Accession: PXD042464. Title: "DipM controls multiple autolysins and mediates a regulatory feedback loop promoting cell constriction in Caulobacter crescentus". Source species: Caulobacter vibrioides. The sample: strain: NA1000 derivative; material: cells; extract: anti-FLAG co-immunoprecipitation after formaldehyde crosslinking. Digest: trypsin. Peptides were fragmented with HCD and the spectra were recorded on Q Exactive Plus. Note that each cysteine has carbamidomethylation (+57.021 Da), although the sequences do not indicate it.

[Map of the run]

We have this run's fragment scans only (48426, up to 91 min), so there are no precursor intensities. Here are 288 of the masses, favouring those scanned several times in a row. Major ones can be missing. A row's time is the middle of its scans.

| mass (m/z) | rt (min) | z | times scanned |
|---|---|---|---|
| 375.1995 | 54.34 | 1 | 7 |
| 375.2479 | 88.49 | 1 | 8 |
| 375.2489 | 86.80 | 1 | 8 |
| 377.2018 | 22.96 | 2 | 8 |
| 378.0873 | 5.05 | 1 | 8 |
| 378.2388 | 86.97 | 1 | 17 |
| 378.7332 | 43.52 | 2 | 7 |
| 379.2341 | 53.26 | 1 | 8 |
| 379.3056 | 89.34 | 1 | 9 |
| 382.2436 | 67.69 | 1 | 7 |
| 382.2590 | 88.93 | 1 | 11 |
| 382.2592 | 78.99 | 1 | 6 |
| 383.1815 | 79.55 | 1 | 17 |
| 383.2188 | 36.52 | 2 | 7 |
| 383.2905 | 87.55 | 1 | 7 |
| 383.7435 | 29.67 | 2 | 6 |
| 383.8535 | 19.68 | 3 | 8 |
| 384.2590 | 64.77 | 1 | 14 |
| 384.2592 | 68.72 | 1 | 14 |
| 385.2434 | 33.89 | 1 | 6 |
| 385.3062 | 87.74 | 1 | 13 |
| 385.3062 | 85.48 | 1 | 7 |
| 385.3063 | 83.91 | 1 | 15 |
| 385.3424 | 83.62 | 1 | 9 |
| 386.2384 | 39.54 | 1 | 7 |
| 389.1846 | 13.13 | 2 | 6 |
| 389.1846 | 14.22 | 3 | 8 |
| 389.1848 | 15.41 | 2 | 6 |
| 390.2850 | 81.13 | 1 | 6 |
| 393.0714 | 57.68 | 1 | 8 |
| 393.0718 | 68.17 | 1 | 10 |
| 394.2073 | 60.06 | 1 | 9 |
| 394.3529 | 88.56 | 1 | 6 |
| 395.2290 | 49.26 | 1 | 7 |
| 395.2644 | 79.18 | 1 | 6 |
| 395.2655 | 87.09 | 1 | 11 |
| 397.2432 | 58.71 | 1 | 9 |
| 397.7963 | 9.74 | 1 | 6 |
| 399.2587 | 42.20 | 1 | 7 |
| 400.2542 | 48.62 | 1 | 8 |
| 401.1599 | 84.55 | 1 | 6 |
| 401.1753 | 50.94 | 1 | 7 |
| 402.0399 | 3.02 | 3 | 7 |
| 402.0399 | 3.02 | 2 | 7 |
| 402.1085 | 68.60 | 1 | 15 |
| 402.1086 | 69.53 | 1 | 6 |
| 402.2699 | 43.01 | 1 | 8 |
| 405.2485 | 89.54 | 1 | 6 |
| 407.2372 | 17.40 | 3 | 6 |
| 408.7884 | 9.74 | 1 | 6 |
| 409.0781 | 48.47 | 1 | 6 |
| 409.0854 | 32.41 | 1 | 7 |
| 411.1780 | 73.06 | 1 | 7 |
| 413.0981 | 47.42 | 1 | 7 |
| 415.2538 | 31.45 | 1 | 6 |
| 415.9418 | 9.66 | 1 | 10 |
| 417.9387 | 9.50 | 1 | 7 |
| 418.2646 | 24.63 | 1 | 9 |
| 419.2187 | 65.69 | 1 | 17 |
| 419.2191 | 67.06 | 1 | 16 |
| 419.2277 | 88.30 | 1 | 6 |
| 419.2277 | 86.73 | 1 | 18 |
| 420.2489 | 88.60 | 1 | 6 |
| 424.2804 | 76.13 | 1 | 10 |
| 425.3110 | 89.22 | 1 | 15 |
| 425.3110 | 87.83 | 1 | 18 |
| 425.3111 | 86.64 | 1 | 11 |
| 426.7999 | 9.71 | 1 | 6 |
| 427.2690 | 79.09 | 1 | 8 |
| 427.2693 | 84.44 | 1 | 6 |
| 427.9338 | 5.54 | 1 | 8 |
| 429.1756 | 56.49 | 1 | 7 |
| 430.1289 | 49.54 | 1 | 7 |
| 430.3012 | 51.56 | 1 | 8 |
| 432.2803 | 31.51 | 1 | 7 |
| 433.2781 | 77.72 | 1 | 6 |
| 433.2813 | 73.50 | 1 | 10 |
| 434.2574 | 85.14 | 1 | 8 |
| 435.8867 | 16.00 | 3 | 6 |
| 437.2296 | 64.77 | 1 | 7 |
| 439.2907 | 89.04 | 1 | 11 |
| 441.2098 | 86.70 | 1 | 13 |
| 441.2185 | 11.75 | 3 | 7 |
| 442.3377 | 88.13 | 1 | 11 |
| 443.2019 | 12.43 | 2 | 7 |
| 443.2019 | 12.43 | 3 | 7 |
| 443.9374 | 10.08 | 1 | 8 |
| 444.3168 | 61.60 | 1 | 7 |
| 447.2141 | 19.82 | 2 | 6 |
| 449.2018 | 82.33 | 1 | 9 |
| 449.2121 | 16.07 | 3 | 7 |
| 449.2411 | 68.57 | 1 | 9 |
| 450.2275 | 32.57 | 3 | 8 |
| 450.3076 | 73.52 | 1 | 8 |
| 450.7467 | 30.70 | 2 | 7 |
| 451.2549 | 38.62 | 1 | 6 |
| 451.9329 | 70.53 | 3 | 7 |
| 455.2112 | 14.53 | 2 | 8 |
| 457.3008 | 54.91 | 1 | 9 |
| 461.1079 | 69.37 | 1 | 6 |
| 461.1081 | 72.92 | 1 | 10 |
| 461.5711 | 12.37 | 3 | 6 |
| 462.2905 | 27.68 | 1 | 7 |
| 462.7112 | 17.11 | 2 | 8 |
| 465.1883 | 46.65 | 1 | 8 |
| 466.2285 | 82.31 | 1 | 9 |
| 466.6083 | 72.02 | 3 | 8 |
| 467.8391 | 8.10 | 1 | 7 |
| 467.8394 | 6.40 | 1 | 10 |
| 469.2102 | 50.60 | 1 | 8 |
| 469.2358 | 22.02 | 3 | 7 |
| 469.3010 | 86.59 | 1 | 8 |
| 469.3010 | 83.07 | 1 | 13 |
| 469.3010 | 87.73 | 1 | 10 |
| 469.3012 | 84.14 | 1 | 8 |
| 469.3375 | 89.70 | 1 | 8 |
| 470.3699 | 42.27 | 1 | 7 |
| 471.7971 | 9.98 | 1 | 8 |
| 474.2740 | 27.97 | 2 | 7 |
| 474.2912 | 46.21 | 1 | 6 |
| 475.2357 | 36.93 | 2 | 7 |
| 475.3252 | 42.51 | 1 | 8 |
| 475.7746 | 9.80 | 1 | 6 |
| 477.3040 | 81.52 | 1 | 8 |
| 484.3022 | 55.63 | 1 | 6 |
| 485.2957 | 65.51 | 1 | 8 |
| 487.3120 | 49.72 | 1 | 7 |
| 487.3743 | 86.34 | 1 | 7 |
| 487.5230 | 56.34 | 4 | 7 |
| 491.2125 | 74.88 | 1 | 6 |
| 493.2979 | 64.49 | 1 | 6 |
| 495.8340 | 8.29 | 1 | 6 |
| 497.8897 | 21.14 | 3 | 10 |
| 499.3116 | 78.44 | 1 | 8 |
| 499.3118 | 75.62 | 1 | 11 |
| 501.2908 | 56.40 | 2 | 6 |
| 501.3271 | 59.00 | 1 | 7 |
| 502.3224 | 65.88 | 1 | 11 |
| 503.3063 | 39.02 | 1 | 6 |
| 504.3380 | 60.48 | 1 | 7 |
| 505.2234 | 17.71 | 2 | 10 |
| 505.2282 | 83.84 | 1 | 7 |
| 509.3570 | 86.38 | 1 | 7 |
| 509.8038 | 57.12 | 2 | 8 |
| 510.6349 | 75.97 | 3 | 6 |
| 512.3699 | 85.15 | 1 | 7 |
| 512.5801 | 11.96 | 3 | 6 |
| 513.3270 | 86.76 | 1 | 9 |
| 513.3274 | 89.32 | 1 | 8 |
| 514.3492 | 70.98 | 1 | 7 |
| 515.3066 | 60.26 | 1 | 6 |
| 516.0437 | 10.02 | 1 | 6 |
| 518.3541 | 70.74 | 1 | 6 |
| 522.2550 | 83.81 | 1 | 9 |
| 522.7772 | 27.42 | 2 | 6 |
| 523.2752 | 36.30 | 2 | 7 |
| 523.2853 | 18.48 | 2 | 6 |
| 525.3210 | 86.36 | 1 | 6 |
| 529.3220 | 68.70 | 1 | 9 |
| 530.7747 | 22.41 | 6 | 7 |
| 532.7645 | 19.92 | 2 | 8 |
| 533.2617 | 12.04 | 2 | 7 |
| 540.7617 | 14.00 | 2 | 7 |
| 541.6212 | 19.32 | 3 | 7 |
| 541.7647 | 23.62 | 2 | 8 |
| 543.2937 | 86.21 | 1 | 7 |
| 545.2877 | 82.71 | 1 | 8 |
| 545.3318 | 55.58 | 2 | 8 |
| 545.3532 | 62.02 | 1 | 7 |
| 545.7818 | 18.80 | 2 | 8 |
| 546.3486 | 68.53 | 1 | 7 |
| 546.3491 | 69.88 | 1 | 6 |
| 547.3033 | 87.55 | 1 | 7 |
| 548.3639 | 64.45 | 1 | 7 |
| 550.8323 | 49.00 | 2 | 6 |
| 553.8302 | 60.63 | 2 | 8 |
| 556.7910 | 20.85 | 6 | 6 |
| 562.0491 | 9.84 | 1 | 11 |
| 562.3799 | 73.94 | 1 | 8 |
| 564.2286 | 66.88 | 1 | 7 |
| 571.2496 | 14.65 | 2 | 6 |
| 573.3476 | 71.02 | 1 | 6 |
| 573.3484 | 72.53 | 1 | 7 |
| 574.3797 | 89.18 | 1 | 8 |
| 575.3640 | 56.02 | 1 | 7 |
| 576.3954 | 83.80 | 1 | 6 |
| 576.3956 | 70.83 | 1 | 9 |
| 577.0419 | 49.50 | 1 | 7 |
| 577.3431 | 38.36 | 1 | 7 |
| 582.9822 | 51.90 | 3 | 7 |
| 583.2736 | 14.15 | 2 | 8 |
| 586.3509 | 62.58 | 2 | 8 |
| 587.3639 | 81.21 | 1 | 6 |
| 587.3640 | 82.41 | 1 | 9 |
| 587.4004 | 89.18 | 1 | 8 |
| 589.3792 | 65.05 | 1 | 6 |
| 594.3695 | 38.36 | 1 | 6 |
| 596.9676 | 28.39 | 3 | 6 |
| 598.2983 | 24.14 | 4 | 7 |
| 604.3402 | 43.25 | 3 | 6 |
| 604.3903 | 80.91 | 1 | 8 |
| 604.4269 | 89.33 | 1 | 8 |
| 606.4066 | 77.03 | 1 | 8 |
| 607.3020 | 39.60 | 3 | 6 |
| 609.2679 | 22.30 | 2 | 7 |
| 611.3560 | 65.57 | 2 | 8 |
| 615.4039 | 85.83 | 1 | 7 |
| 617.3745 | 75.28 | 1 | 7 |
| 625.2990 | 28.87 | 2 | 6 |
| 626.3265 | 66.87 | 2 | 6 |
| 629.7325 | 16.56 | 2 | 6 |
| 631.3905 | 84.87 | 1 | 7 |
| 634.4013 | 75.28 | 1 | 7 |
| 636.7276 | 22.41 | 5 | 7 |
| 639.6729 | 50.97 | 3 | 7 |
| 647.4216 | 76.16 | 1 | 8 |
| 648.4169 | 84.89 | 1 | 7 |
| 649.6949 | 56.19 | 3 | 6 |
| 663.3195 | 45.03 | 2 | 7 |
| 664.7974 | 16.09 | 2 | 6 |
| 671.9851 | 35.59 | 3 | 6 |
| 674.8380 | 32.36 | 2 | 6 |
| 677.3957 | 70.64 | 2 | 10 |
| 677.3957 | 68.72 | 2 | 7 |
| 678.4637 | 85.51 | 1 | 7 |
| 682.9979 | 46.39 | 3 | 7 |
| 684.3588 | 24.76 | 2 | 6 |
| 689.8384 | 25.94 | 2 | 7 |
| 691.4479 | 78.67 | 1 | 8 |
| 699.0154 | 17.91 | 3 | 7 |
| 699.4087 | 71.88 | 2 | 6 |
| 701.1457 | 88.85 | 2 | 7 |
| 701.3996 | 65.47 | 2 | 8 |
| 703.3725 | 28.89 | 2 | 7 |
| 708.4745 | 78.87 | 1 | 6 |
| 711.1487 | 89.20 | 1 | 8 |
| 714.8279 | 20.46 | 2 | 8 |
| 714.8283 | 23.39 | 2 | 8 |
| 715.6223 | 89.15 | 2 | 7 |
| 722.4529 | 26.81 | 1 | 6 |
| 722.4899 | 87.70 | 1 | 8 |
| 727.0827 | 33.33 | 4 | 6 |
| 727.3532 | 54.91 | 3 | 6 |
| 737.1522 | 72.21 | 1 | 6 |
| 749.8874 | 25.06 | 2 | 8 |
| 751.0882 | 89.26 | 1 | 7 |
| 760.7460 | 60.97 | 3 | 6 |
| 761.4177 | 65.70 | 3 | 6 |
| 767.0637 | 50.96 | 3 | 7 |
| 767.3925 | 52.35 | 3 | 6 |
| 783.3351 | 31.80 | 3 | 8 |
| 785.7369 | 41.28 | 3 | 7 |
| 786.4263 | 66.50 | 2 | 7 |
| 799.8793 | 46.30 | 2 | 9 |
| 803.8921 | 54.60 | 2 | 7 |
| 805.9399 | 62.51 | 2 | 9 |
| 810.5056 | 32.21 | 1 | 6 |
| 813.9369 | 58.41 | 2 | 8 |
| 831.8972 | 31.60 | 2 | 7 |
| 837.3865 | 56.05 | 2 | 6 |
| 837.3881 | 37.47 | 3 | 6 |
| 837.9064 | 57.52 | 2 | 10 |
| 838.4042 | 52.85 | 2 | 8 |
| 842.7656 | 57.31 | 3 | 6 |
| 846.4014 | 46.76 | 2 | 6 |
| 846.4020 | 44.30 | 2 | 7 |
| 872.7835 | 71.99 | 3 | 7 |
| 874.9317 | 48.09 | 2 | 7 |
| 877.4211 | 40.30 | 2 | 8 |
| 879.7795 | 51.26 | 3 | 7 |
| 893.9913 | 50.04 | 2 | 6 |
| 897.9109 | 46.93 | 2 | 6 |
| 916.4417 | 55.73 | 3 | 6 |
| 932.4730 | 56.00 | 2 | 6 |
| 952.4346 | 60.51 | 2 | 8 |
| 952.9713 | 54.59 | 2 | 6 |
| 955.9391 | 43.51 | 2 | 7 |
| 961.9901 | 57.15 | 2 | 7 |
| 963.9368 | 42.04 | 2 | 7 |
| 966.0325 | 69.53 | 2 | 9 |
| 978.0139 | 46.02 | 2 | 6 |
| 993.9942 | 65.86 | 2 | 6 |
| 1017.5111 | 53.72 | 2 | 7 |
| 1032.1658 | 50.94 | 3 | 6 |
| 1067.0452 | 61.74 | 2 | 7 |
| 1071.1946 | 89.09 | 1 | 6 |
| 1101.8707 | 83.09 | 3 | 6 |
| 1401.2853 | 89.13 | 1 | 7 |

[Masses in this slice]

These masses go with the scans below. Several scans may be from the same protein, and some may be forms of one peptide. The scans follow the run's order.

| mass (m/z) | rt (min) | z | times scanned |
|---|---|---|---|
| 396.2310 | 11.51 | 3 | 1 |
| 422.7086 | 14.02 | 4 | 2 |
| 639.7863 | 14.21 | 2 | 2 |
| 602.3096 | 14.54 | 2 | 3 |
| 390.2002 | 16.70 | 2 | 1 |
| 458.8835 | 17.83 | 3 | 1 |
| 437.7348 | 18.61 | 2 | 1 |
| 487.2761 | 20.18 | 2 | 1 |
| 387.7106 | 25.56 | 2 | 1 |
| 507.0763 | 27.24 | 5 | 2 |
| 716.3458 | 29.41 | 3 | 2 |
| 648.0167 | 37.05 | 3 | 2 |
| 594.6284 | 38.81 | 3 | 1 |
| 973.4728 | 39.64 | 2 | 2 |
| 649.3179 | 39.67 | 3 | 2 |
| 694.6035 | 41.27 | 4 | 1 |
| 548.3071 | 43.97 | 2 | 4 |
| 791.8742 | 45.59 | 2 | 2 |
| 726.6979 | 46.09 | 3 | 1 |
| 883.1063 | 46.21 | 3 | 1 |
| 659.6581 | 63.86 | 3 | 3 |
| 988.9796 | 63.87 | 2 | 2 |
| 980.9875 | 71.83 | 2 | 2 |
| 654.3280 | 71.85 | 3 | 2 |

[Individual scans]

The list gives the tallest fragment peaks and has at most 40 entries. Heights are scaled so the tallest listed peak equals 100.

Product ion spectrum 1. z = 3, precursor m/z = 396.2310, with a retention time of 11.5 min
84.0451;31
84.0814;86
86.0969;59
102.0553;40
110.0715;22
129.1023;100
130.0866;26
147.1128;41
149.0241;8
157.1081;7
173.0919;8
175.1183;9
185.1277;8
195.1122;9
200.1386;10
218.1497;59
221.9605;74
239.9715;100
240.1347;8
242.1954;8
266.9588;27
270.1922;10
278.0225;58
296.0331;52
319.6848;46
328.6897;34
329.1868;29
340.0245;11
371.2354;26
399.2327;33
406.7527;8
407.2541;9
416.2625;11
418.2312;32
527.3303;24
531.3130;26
Best hit: RLEKELAEAK (99%)
Source protein: Alanine--tRNA ligase (alaS, Q9A5C1)
Peaks accounted for: 84.05 is E-H2O immonium; 84.08 is K-NH3 immonium; 86.10 is L/I immonium; 102.06 is E immonium; 129.10 is y1-H2O+; 130.09 is y1-NH3+; 147.11 is y1+; 200.14 is y2-H2O+; 218.15 is y2+; 242.20 is a2+; 270.19 is b2+; 319.68 is b5-H2O++; 328.69 is b5++; 371.24 is a3+; 399.23 is b3+; 418.23 is y4+; 527.33 is b4+; 531.31 is y5+

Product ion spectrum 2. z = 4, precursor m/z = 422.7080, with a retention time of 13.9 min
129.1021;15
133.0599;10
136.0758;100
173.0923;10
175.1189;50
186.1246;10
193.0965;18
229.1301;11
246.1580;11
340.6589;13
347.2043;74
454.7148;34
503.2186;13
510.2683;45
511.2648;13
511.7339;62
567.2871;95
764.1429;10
Best hit: AGGKHNDLDNVGYTAR (99%)
Source protein: Alanine--tRNA ligase (alaS, Q9A5C1)
Peaks accounted for: 136.08 is Y immonium; 173.09 is internal TA; 175.12 is y1+; 186.12 is internal GK; 229.13 is y2-NH3+; 246.16 is y2+; 340.66 is b7++; 347.20 is y3+; 454.71 is b9++; 503.22 is b10-NH3++; 510.27 is y4+; 511.73 is b10++; 567.29 is y5+

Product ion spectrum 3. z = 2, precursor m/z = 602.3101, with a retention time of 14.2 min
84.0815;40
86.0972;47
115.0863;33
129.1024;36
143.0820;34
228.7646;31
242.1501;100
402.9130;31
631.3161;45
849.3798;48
Best hit: AAVIAM[Oxidation]GGQGAGGK (90%)
Source protein: Alanine--tRNA ligase (alaS, Q9A5C1)
Peaks accounted for: 84.08 is K-NH3 immonium; 86.10 is L/I immonium; 115.09 is a2+; 129.10 is y1-H2O+; 143.08 is b2+; 242.15 is b3+; 631.32 is y8+; 849.38 is y10+

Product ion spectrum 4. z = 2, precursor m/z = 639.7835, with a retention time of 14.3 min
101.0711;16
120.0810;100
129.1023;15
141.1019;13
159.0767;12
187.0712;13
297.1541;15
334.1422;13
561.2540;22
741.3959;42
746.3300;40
Best hit: ADFAQGGAPDDSK (90%)
Source protein: Alanine--tRNA ligase (alaS, Q9A5C1)
Peaks accounted for: 101.07 is Q immonium; 120.08 is F immonium; 129.10 is y1-H2O+; 159.08 is a2+; 187.07 is b2+; 334.14 is b3+; 561.25 is y5+; 746.33 is y8+

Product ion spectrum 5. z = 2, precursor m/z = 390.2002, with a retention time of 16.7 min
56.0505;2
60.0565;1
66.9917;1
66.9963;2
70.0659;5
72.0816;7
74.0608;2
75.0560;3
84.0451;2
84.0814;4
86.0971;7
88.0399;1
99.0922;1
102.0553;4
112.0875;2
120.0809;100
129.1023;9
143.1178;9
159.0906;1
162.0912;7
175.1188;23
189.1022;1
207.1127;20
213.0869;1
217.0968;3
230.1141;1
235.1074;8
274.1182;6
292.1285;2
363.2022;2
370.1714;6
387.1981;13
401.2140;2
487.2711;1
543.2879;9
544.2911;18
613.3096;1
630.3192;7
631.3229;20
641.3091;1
Best hit: GVAEEFK (60%) or anything else (40%)
Source protein: Alanine--tRNA ligase (alaS, Q9A5C1), if the peptide is right
Peaks accounted for: 72.08 is V immonium; 84.05 is E-H2O immonium; 84.08 is K-NH3 immonium; 102.06 is E immonium; 120.08 is F immonium; 129.10 is a2+
Probable co-eluting peptide: FSGVPDR [z=2] - 175.12 is y1+; 235.11 is b2+; 292.13 is b3+; 387.20 is y3+; 543.29 is y5+; 630.32 is y6+

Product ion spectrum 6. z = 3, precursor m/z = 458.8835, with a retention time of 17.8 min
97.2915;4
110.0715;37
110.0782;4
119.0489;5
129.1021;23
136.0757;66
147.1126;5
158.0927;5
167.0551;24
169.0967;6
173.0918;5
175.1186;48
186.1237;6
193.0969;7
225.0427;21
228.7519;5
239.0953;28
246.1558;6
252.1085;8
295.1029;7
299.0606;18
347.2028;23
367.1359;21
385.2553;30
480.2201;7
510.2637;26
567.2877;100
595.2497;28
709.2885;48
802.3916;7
Compared with scan 2, this peptide measures about 313.17 Da lighter. Shared peaks include scan 2's y1+, y2+, y3+, y4+ and y5+.
Best hit: HNDLDNVGYTAR (99%)
Source protein: Alanine--tRNA ligase (alaS, Q9A5C1)
Peaks accounted for: 110.07 is H immonium; 136.08 is Y immonium; 158.09 is y1-NH3+; 173.09 is internal TA; 175.12 is y1+; 246.16 is y2+; 252.11 is b2+; 347.20 is y3+; 367.14 is b3+; 480.22 is b4+; 510.26 is y4+; 567.29 is y5+; 595.25 is b5+; 709.29 is b6+

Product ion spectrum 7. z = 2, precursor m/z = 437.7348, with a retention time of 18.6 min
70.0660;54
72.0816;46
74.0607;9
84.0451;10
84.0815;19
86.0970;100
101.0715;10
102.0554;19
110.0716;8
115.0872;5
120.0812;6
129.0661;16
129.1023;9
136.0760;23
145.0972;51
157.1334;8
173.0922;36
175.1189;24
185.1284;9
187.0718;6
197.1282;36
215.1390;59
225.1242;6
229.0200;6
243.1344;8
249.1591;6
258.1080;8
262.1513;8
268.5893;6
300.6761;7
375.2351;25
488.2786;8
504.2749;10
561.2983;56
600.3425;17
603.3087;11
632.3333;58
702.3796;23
Best hit: ELAGELSR (99%)
Source protein: aminomethyltransferase (gcvT, A0A0H3CD57)
Peaks accounted for: 84.05 is E-H2O immonium; 86.10 is L/I immonium; 101.07 is internal AG-CO; 102.06 is a1+; 129.07 is internal AG; 157.13 is internal LA-CO; 175.12 is y1+; 185.13 is internal LA; 187.07 is internal GE; 215.14 is a2+; 225.12 is b2-H2O+; 243.13 is b2+; 258.11 is internal AGE; 262.15 is y2+; 375.24 is y3+; 504.27 is y4+; 561.30 is y5+; 632.33 is y6+

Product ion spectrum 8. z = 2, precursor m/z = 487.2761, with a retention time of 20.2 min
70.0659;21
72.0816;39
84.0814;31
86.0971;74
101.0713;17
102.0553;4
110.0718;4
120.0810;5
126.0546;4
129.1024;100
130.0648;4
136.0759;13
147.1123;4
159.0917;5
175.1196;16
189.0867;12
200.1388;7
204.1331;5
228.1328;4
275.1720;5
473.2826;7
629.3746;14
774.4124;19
Best hit: AKWALEAGK (99%)
Source protein: Alkaline phosphatase (CCNA_01636, A0A0H3C7W8)
Peaks accounted for: 84.08 is K-NH3 immonium; 86.10 is L/I immonium; 102.06 is E immonium; 129.10 is y1-H2O+; 147.11 is y1+; 159.09 is W immonium; 200.14 is b2+; 204.13 is y2+; 275.17 is y3+; 774.41 is y7+

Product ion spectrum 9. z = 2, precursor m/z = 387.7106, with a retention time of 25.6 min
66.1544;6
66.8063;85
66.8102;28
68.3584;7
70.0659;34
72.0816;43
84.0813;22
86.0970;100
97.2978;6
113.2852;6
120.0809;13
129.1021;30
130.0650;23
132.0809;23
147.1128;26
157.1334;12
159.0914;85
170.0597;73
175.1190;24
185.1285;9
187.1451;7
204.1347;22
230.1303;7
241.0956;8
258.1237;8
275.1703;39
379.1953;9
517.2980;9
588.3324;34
Compared with scan 8, this peptide measures about 199.13 Da lighter. The peaks in common include that scan's y1+, y2+ and y3+.
Best hit: WALEAGK (99%)
Source protein: Alkaline phosphatase (CCNA_01636, A0A0H3C7W8)
Peaks accounted for: 84.08 is K-NH3 immonium; 86.10 is L/I immonium; 129.10 is y1-H2O+; 147.11 is y1+; 157.13 is internal AL-CO; 159.09 is W immonium; 185.13 is internal AL; 204.13 is y2+; 230.13 is a2+; 258.12 is b2+; 275.17 is y3+; 379.20 is parent-NH3++; 517.30 is y5+; 588.33 is y6+

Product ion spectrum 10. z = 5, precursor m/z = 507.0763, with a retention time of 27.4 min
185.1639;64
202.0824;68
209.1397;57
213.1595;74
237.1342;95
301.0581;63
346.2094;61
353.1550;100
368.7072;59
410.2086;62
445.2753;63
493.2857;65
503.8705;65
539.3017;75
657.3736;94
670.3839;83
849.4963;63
Best hit: SNHSAAHLVHAALHHVLGPHVAQK (90%)
Source protein: Alanine--tRNA ligase (alaS, Q9A5C1)
Peaks accounted for: 202.08 is b2+; 346.21 is y3+; 353.16 is b7++; 368.71 is y7++; 445.28 is y4+; 493.29 is y14+++; 849.50 is y8+

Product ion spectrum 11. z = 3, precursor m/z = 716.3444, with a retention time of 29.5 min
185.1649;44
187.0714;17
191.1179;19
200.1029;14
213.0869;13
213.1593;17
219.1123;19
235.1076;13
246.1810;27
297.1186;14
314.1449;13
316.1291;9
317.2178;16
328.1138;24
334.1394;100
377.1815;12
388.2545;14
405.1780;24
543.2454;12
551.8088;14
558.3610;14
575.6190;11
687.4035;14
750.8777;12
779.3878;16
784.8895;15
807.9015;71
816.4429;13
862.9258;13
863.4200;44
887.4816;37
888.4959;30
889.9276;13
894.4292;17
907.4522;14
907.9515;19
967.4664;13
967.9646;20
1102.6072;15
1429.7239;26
Relative to scan 4, the neutral mass is about 868.46 Da heavier. Shared peaks include that scan's b2+ and b3+. Moved by the same mass: that scan's y5+ to 1429.72 (y14+ here).
Best hit: ADFAQGGAPDDSKAEEGLAAVK (99%)
Source protein: Alanine--tRNA ligase (alaS, Q9A5C1)
Peaks accounted for: 187.07 is b2+; 191.12 is internal FA-CO; 200.10 is internal AQ; 213.09 is internal PD; 219.11 is internal FA; 246.18 is y2+; 314.14 is internal AQGG; 316.13 is b3-H2O+; 317.22 is y3+; 328.11 is internal PDD; 334.14 is b3+; 377.18 is a4+; 388.25 is y4+; 405.18 is b4+; 551.81 is y11++; 558.36 is y6+; 687.40 is y7+; 750.88 is y15++; 779.39 is y16++; 807.90 is y17++; 816.44 is y8+; 862.93 is y18-H2O++; 863.42 is y18-NH3++; 887.48 is y9+; 907.45 is y19++; 907.95 is y19++ isotope; 1102.61 is y11+; 1429.72 is y14+

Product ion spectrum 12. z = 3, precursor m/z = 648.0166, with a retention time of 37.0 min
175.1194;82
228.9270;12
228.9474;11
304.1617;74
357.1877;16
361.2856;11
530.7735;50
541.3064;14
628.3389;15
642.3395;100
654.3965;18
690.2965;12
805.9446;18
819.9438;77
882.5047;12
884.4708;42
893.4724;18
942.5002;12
Best hit: RAEALIVETLRQEEER (99%)
Source protein: Alanine--tRNA ligase (alaS, Q9A5C1)
Peaks accounted for: 175.12 is y1+; 304.16 is y2+; 357.19 is b3+; 530.77 is y8++; 541.31 is b5+; 642.34 is parent-NH3+++; 654.40 is b6+; 819.94 is b14++; 882.50 is b8+; 884.47 is b15++; 893.47 is y15++

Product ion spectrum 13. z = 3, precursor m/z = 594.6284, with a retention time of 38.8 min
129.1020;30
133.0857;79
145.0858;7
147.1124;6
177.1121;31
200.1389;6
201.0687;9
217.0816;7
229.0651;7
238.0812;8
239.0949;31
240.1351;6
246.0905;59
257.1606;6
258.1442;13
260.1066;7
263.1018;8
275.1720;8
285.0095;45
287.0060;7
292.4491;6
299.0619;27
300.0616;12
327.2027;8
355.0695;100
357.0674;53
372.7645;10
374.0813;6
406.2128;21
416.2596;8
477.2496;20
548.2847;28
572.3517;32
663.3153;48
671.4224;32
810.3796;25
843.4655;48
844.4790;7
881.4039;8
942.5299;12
Best hit: AKGLTVDTDAFDAAMQK (99%)
Source protein: Alanine--tRNA ligase (alaS, Q9A5C1)
Peaks accounted for: 129.10 is y1-H2O+; 147.11 is y1+; 177.11 is b4-NH3++; 200.14 is b2+; 240.14 is b3-NH3+; 257.16 is b3+; 258.14 is y2-NH3+; 275.17 is y2+; 406.21 is y3+; 477.25 is y4+; 548.28 is y5+; 663.32 is y6+; 810.38 is y7+

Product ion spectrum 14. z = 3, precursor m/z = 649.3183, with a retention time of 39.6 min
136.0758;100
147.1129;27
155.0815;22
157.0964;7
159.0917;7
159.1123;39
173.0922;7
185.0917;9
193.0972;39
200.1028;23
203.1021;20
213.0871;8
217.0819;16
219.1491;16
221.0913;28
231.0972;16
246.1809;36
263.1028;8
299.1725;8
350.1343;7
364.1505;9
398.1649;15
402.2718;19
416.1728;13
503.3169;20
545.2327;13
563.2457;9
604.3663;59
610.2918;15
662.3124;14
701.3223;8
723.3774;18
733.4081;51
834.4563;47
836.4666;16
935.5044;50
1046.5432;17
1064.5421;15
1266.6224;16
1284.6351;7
Best hit: AGATDFVGYETTETTGVVK (99%)
Source protein: Alanine--tRNA ligase (alaS, Q9A5C1)
Peaks accounted for: 136.08 is Y immonium; 147.11 is y1+; 155.08 is internal AT-H2O; 157.10 is internal VG; 173.09 is internal AT; 185.09 is internal TT-H2O; 193.10 is internal GY-CO; 200.10 is b3+; 203.10 is internal TT; 213.09 is internal ET-H2O; 217.08 is internal TD; 221.09 is internal GY; 231.10 is internal ET; 246.18 is y2+; 263.10 is internal DF; 350.13 is internal GYE; 364.15 is internal TDF; 398.16 is b5-H2O+; 402.27 is y4+; 416.17 is b5+; 503.32 is y5+; 545.23 is b6-H2O+; 563.25 is b6+; 604.37 is y6+; 662.31 is b7+; 701.32 is b8-H2O+; 733.41 is y7+; 834.46 is y8+; 935.50 is y9+; 1046.54 is y10-H2O+; 1064.54 is y10+; 1266.62 is y12-H2O+; 1284.64 is y12+

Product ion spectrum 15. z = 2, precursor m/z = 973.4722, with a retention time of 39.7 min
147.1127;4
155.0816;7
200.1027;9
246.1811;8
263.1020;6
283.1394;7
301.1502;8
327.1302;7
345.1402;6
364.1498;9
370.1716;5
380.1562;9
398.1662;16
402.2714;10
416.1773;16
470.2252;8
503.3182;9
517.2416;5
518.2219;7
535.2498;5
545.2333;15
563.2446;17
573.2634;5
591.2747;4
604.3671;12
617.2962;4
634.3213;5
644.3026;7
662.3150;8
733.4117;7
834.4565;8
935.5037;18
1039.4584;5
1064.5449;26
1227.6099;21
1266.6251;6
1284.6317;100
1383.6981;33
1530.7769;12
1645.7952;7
Same neutral mass as scan 14, in a different charge state and at about the same time. Shared peaks include scan 14's y4+, y5+, y6+, y7+, y8+, y9+, y10+ and y12+.
Best hit: AGATDFVGYETTETTGVVK (99%)
Source protein: Alanine--tRNA ligase (alaS, Q9A5C1)
Peaks accounted for: 147.11 is y1+; 200.10 is b3+; 246.18 is y2+; 263.10 is internal DF; 283.14 is b4-H2O+; 301.15 is b4+; 345.14 is internal GATD; 364.15 is internal TDF; 398.17 is b5-H2O+; 402.27 is y4+; 416.18 is b5+; 503.32 is y5+; 535.25 is a6+; 545.23 is b6-H2O+; 563.24 is b6+; 604.37 is y6+; 634.32 is a7+; 644.30 is b7-H2O+; 662.32 is b7+; 733.41 is y7+; 834.46 is y8+; 935.50 is y9+; 1064.54 is y10+; 1227.61 is y11+; 1266.63 is y12-H2O+; 1284.63 is y12+; 1383.70 is y13+; 1530.78 is y14+; 1645.80 is y15+

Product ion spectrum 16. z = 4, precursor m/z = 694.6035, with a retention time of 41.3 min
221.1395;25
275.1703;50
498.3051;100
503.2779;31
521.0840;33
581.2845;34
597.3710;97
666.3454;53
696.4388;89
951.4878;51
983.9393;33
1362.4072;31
Best hit: KVGNVVVLTGDEHQNYAGDLYLDGAK (90%)
Source protein: Alkaline phosphatase (CCNA_01636, A0A0H3C7W8)
Peaks accounted for: 275.17 is y3+; 498.31 is b5+; 503.28 is y5+; 597.37 is b6+; 666.35 is y6+; 696.44 is b7+; 951.49 is y9+; 983.94 is y18++

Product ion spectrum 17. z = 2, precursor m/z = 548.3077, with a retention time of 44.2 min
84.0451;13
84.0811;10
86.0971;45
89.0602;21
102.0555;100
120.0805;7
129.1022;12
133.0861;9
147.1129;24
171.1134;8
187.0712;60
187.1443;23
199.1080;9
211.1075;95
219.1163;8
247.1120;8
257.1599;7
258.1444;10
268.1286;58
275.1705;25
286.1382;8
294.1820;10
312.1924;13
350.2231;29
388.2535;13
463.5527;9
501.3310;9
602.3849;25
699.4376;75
Best hit: DALLFEIFK (50%) or anything else (50%)
Source protein: TetR-family transcriptional regulator (CCNA_02161, A0A0H3C9Q1), if the peptide is right
Peaks accounted for: 84.05 is E-H2O immonium; 84.08 is K-NH3 immonium; 86.10 is L/I immonium; 102.06 is E immonium; 120.08 is F immonium; 129.10 is y1-H2O+; 147.11 is y1+; 187.07 is b2+; 294.18 is y2+

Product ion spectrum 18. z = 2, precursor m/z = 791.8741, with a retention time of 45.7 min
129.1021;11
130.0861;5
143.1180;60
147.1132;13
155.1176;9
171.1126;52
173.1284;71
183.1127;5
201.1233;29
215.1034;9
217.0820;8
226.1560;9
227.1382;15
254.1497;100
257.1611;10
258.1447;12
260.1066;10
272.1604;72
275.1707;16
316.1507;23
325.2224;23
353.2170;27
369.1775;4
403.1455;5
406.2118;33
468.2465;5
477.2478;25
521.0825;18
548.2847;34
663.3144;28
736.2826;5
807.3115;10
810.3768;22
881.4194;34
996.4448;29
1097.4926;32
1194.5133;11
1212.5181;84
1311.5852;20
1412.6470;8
Compared with scan 13, the neutral mass is about 199.13 Da lighter. The peaks in common include scan 13's y1+, y2+, y3+, y4+, y5+, y6+ and y7+.
Best hit: GLTVDTDAFDAAMQK (99%)
Source protein: Alanine--tRNA ligase (alaS, Q9A5C1)
Peaks accounted for: 129.10 is y1-H2O+; 130.09 is y1-NH3+; 143.12 is a2+; 147.11 is y1+; 171.11 is b2+; 173.13 is internal TV-CO; 183.11 is internal TV-H2O; 201.12 is internal TV; 215.10 is internal VD; 217.08 is internal DT; 254.15 is b3-H2O+; 257.16 is y2-H2O+; 258.14 is y2-NH3+; 260.11 is internal MQ; 272.16 is b3+; 275.17 is y2+; 316.15 is internal TVD; 353.22 is b4-H2O+; 403.15 is internal DTDA; 406.21 is y3+; 468.25 is b5-H2O+; 477.25 is y4+; 548.28 is y5+; 663.31 is y6+; 810.38 is y7+; 881.42 is y8+; 996.44 is y9+; 1097.49 is y10+; 1194.51 is y11-H2O+; 1212.52 is y11+; 1311.59 is y12+; 1412.65 is y13+

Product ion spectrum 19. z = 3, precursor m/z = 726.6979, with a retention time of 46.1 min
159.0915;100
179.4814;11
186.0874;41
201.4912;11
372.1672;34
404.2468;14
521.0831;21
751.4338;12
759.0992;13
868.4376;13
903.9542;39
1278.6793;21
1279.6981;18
Best hit: ANWAGSGQQGAAAAWFSIKEK (90%)
Source protein: Alanine--tRNA ligase (alaS, Q9A5C1)
Peaks accounted for: 159.09 is W immonium; 186.09 is b2+; 372.17 is b3+; 404.25 is y3+; 751.43 is y6+; 868.44 is y17++; 903.95 is y18++; 1278.68 is y12+

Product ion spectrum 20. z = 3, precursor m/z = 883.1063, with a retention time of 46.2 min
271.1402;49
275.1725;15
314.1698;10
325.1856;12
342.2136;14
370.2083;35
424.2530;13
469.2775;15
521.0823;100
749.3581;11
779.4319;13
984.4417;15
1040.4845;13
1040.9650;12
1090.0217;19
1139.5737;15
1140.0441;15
Against scan 16, this peptide measures about 128.09 Da lighter. The peaks in common include that scan's y3+. Moved by the same mass: scan 16's b5+ to 370.21 (b4+ here), b6+ to 469.28 (b5+ here).
Best hit: VGNVVVLTGDEHQNYAGDLYLDGAK (90%)
Source protein: Alkaline phosphatase (CCNA_01636, A0A0H3C7W8)
Peaks accounted for: 271.14 is b3+; 275.17 is y3+; 342.21 is a4+; 370.21 is b4+; 469.28 is b5+; 779.43 is y7+; 1040.48 is y19++; 1090.02 is y20++

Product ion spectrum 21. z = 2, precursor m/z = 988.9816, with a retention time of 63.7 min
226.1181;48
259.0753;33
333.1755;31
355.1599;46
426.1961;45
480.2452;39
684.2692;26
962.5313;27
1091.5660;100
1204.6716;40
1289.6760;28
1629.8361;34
Best hit: EM[Oxidation]APQEAIEAGAVALFGEK (90%)
Source protein: Alanine--tRNA ligase (alaS, Q9A5C1)
Peaks accounted for: 226.12 is internal PQ; 259.08 is b2-H2O+; 333.18 is y3+; 355.16 is internal PQE; 426.20 is internal APQE; 480.25 is y4+; 684.27 is b6-H2O+; 962.53 is y10+; 1091.57 is y11+; 1204.67 is y12+; 1629.84 is y16+

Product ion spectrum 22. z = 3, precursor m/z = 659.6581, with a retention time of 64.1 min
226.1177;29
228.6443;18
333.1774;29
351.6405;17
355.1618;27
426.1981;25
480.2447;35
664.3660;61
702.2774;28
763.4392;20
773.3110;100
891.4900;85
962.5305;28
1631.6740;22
Same neutral mass as scan 21, at another charge and at about the same time. The peaks in common include scan 21's y3+, y4+ and y10+.
Best hit: EM[Oxidation]APQEAIEAGAVALFGEK (90%)
Source protein: Alanine--tRNA ligase (alaS, Q9A5C1)
Peaks accounted for: 226.12 is internal PQ; 333.18 is y3+; 355.16 is internal PQE; 426.20 is internal APQE; 480.24 is y4+; 664.37 is y6+; 702.28 is b6+; 763.44 is y7+; 773.31 is b7+; 891.49 is y9+; 962.53 is y10+

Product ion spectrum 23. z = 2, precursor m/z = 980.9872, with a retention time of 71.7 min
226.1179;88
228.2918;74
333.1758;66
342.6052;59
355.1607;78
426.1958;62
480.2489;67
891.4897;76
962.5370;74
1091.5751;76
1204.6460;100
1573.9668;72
Relative to scan 21, the neutral mass is about 15.99 Da lighter. Shared peaks include that scan's y3+, y4+, y10+, y11+ and y12+.
Best hit: EMAPQEAIEAGAVALFGEK (90%)
Source protein: Alanine--tRNA ligase (alaS, Q9A5C1)
Peaks accounted for: 226.12 is internal PQ; 333.18 is y3+; 355.16 is internal PQE; 426.20 is internal APQE; 480.25 is y4+; 891.49 is y9+; 962.54 is y10+; 1091.58 is y11+; 1204.65 is y12+

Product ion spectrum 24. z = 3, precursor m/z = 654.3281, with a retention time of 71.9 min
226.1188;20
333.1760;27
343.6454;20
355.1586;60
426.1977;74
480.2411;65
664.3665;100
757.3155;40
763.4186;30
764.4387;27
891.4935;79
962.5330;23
The same neutral mass as scan 23, at another charge and at about the same time. Shared peaks include scan 23's y3+, y4+, y9+ and y10+.
Best hit: EMAPQEAIEAGAVALFGEK (90%)
Source protein: Alanine--tRNA ligase (alaS, Q9A5C1)
Peaks accounted for: 226.12 is internal PQ; 333.18 is y3+; 355.16 is internal PQE; 426.20 is internal APQE; 480.24 is y4+; 664.37 is y6+; 757.32 is b7+; 891.49 is y9+; 962.53 is y10+

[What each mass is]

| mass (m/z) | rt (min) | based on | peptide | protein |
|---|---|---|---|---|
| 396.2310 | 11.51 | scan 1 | RLEKELAEAK | alaS |
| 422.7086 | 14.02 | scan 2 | AGGKHNDLDNVGYTAR | alaS |
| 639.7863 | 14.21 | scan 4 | ADFAQGGAPDDSK | alaS |
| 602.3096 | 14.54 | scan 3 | AAVIAM[Oxidation]GGQGAGGK | alaS |
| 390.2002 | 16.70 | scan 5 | GVAEEFK (uncertain) | alaS, if the peptide is right |
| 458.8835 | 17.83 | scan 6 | HNDLDNVGYTAR | alaS |
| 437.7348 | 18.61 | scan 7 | ELAGELSR | gcvT |
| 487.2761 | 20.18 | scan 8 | AKWALEAGK | Alkaline phosphatase (A0A0H3C7W8) |
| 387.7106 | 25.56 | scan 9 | WALEAGK | Alkaline phosphatase (A0A0H3C7W8) |
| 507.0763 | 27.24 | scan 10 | SNHSAAHLVHAALHHVLGPHVAQK | alaS |
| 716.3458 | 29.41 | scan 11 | ADFAQGGAPDDSKAEEGLAAVK | alaS |
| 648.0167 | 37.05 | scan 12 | RAEALIVETLRQEEER | alaS |
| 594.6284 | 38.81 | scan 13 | AKGLTVDTDAFDAAMQK | alaS |
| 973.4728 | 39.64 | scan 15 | AGATDFVGYETTETTGVVK | alaS |
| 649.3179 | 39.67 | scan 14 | AGATDFVGYETTETTGVVK | alaS |
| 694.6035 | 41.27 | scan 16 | KVGNVVVLTGDEHQNYAGDLYLDGAK | Alkaline phosphatase (A0A0H3C7W8) |
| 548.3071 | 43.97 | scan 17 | DALLFEIFK (only a guess) | TetR-family transcriptional regulator (A0A0H3C9Q1), if the peptide is right |
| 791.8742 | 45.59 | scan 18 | GLTVDTDAFDAAMQK | alaS |
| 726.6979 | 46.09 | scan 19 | ANWAGSGQQGAAAAWFSIKEK | alaS |
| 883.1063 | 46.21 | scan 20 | VGNVVVLTGDEHQNYAGDLYLDGAK | Alkaline phosphatase (A0A0H3C7W8) |
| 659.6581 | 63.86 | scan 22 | EM[Oxidation]APQEAIEAGAVALFGEK | alaS |
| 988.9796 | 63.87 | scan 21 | EM[Oxidation]APQEAIEAGAVALFGEK | alaS |
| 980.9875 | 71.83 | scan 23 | EMAPQEAIEAGAVALFGEK | alaS |
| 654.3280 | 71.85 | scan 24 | EMAPQEAIEAGAVALFGEK | alaS |

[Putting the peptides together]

- Scans 1, 2, 3, 4, 6, 10, 11, 12, 13, 14, 15, 18, 19, 21, 22, 23 and 24: 13 peptides of Alanine--tRNA ligase (alaS, Q9A5C1). These scans cover residues 70-85, 343-358, 408-424, 431-470, 561-584, 629-647, 748-757 and 840-875 of its 880 residues. Scan 5 may belong here too.
- Scans 8, 9, 16 and 20: 4 peptides of Alkaline phosphatase (CCNA_01636, A0A0H3C7W8). These scans cover residues 411-436 and 514-522 of its 528 residues.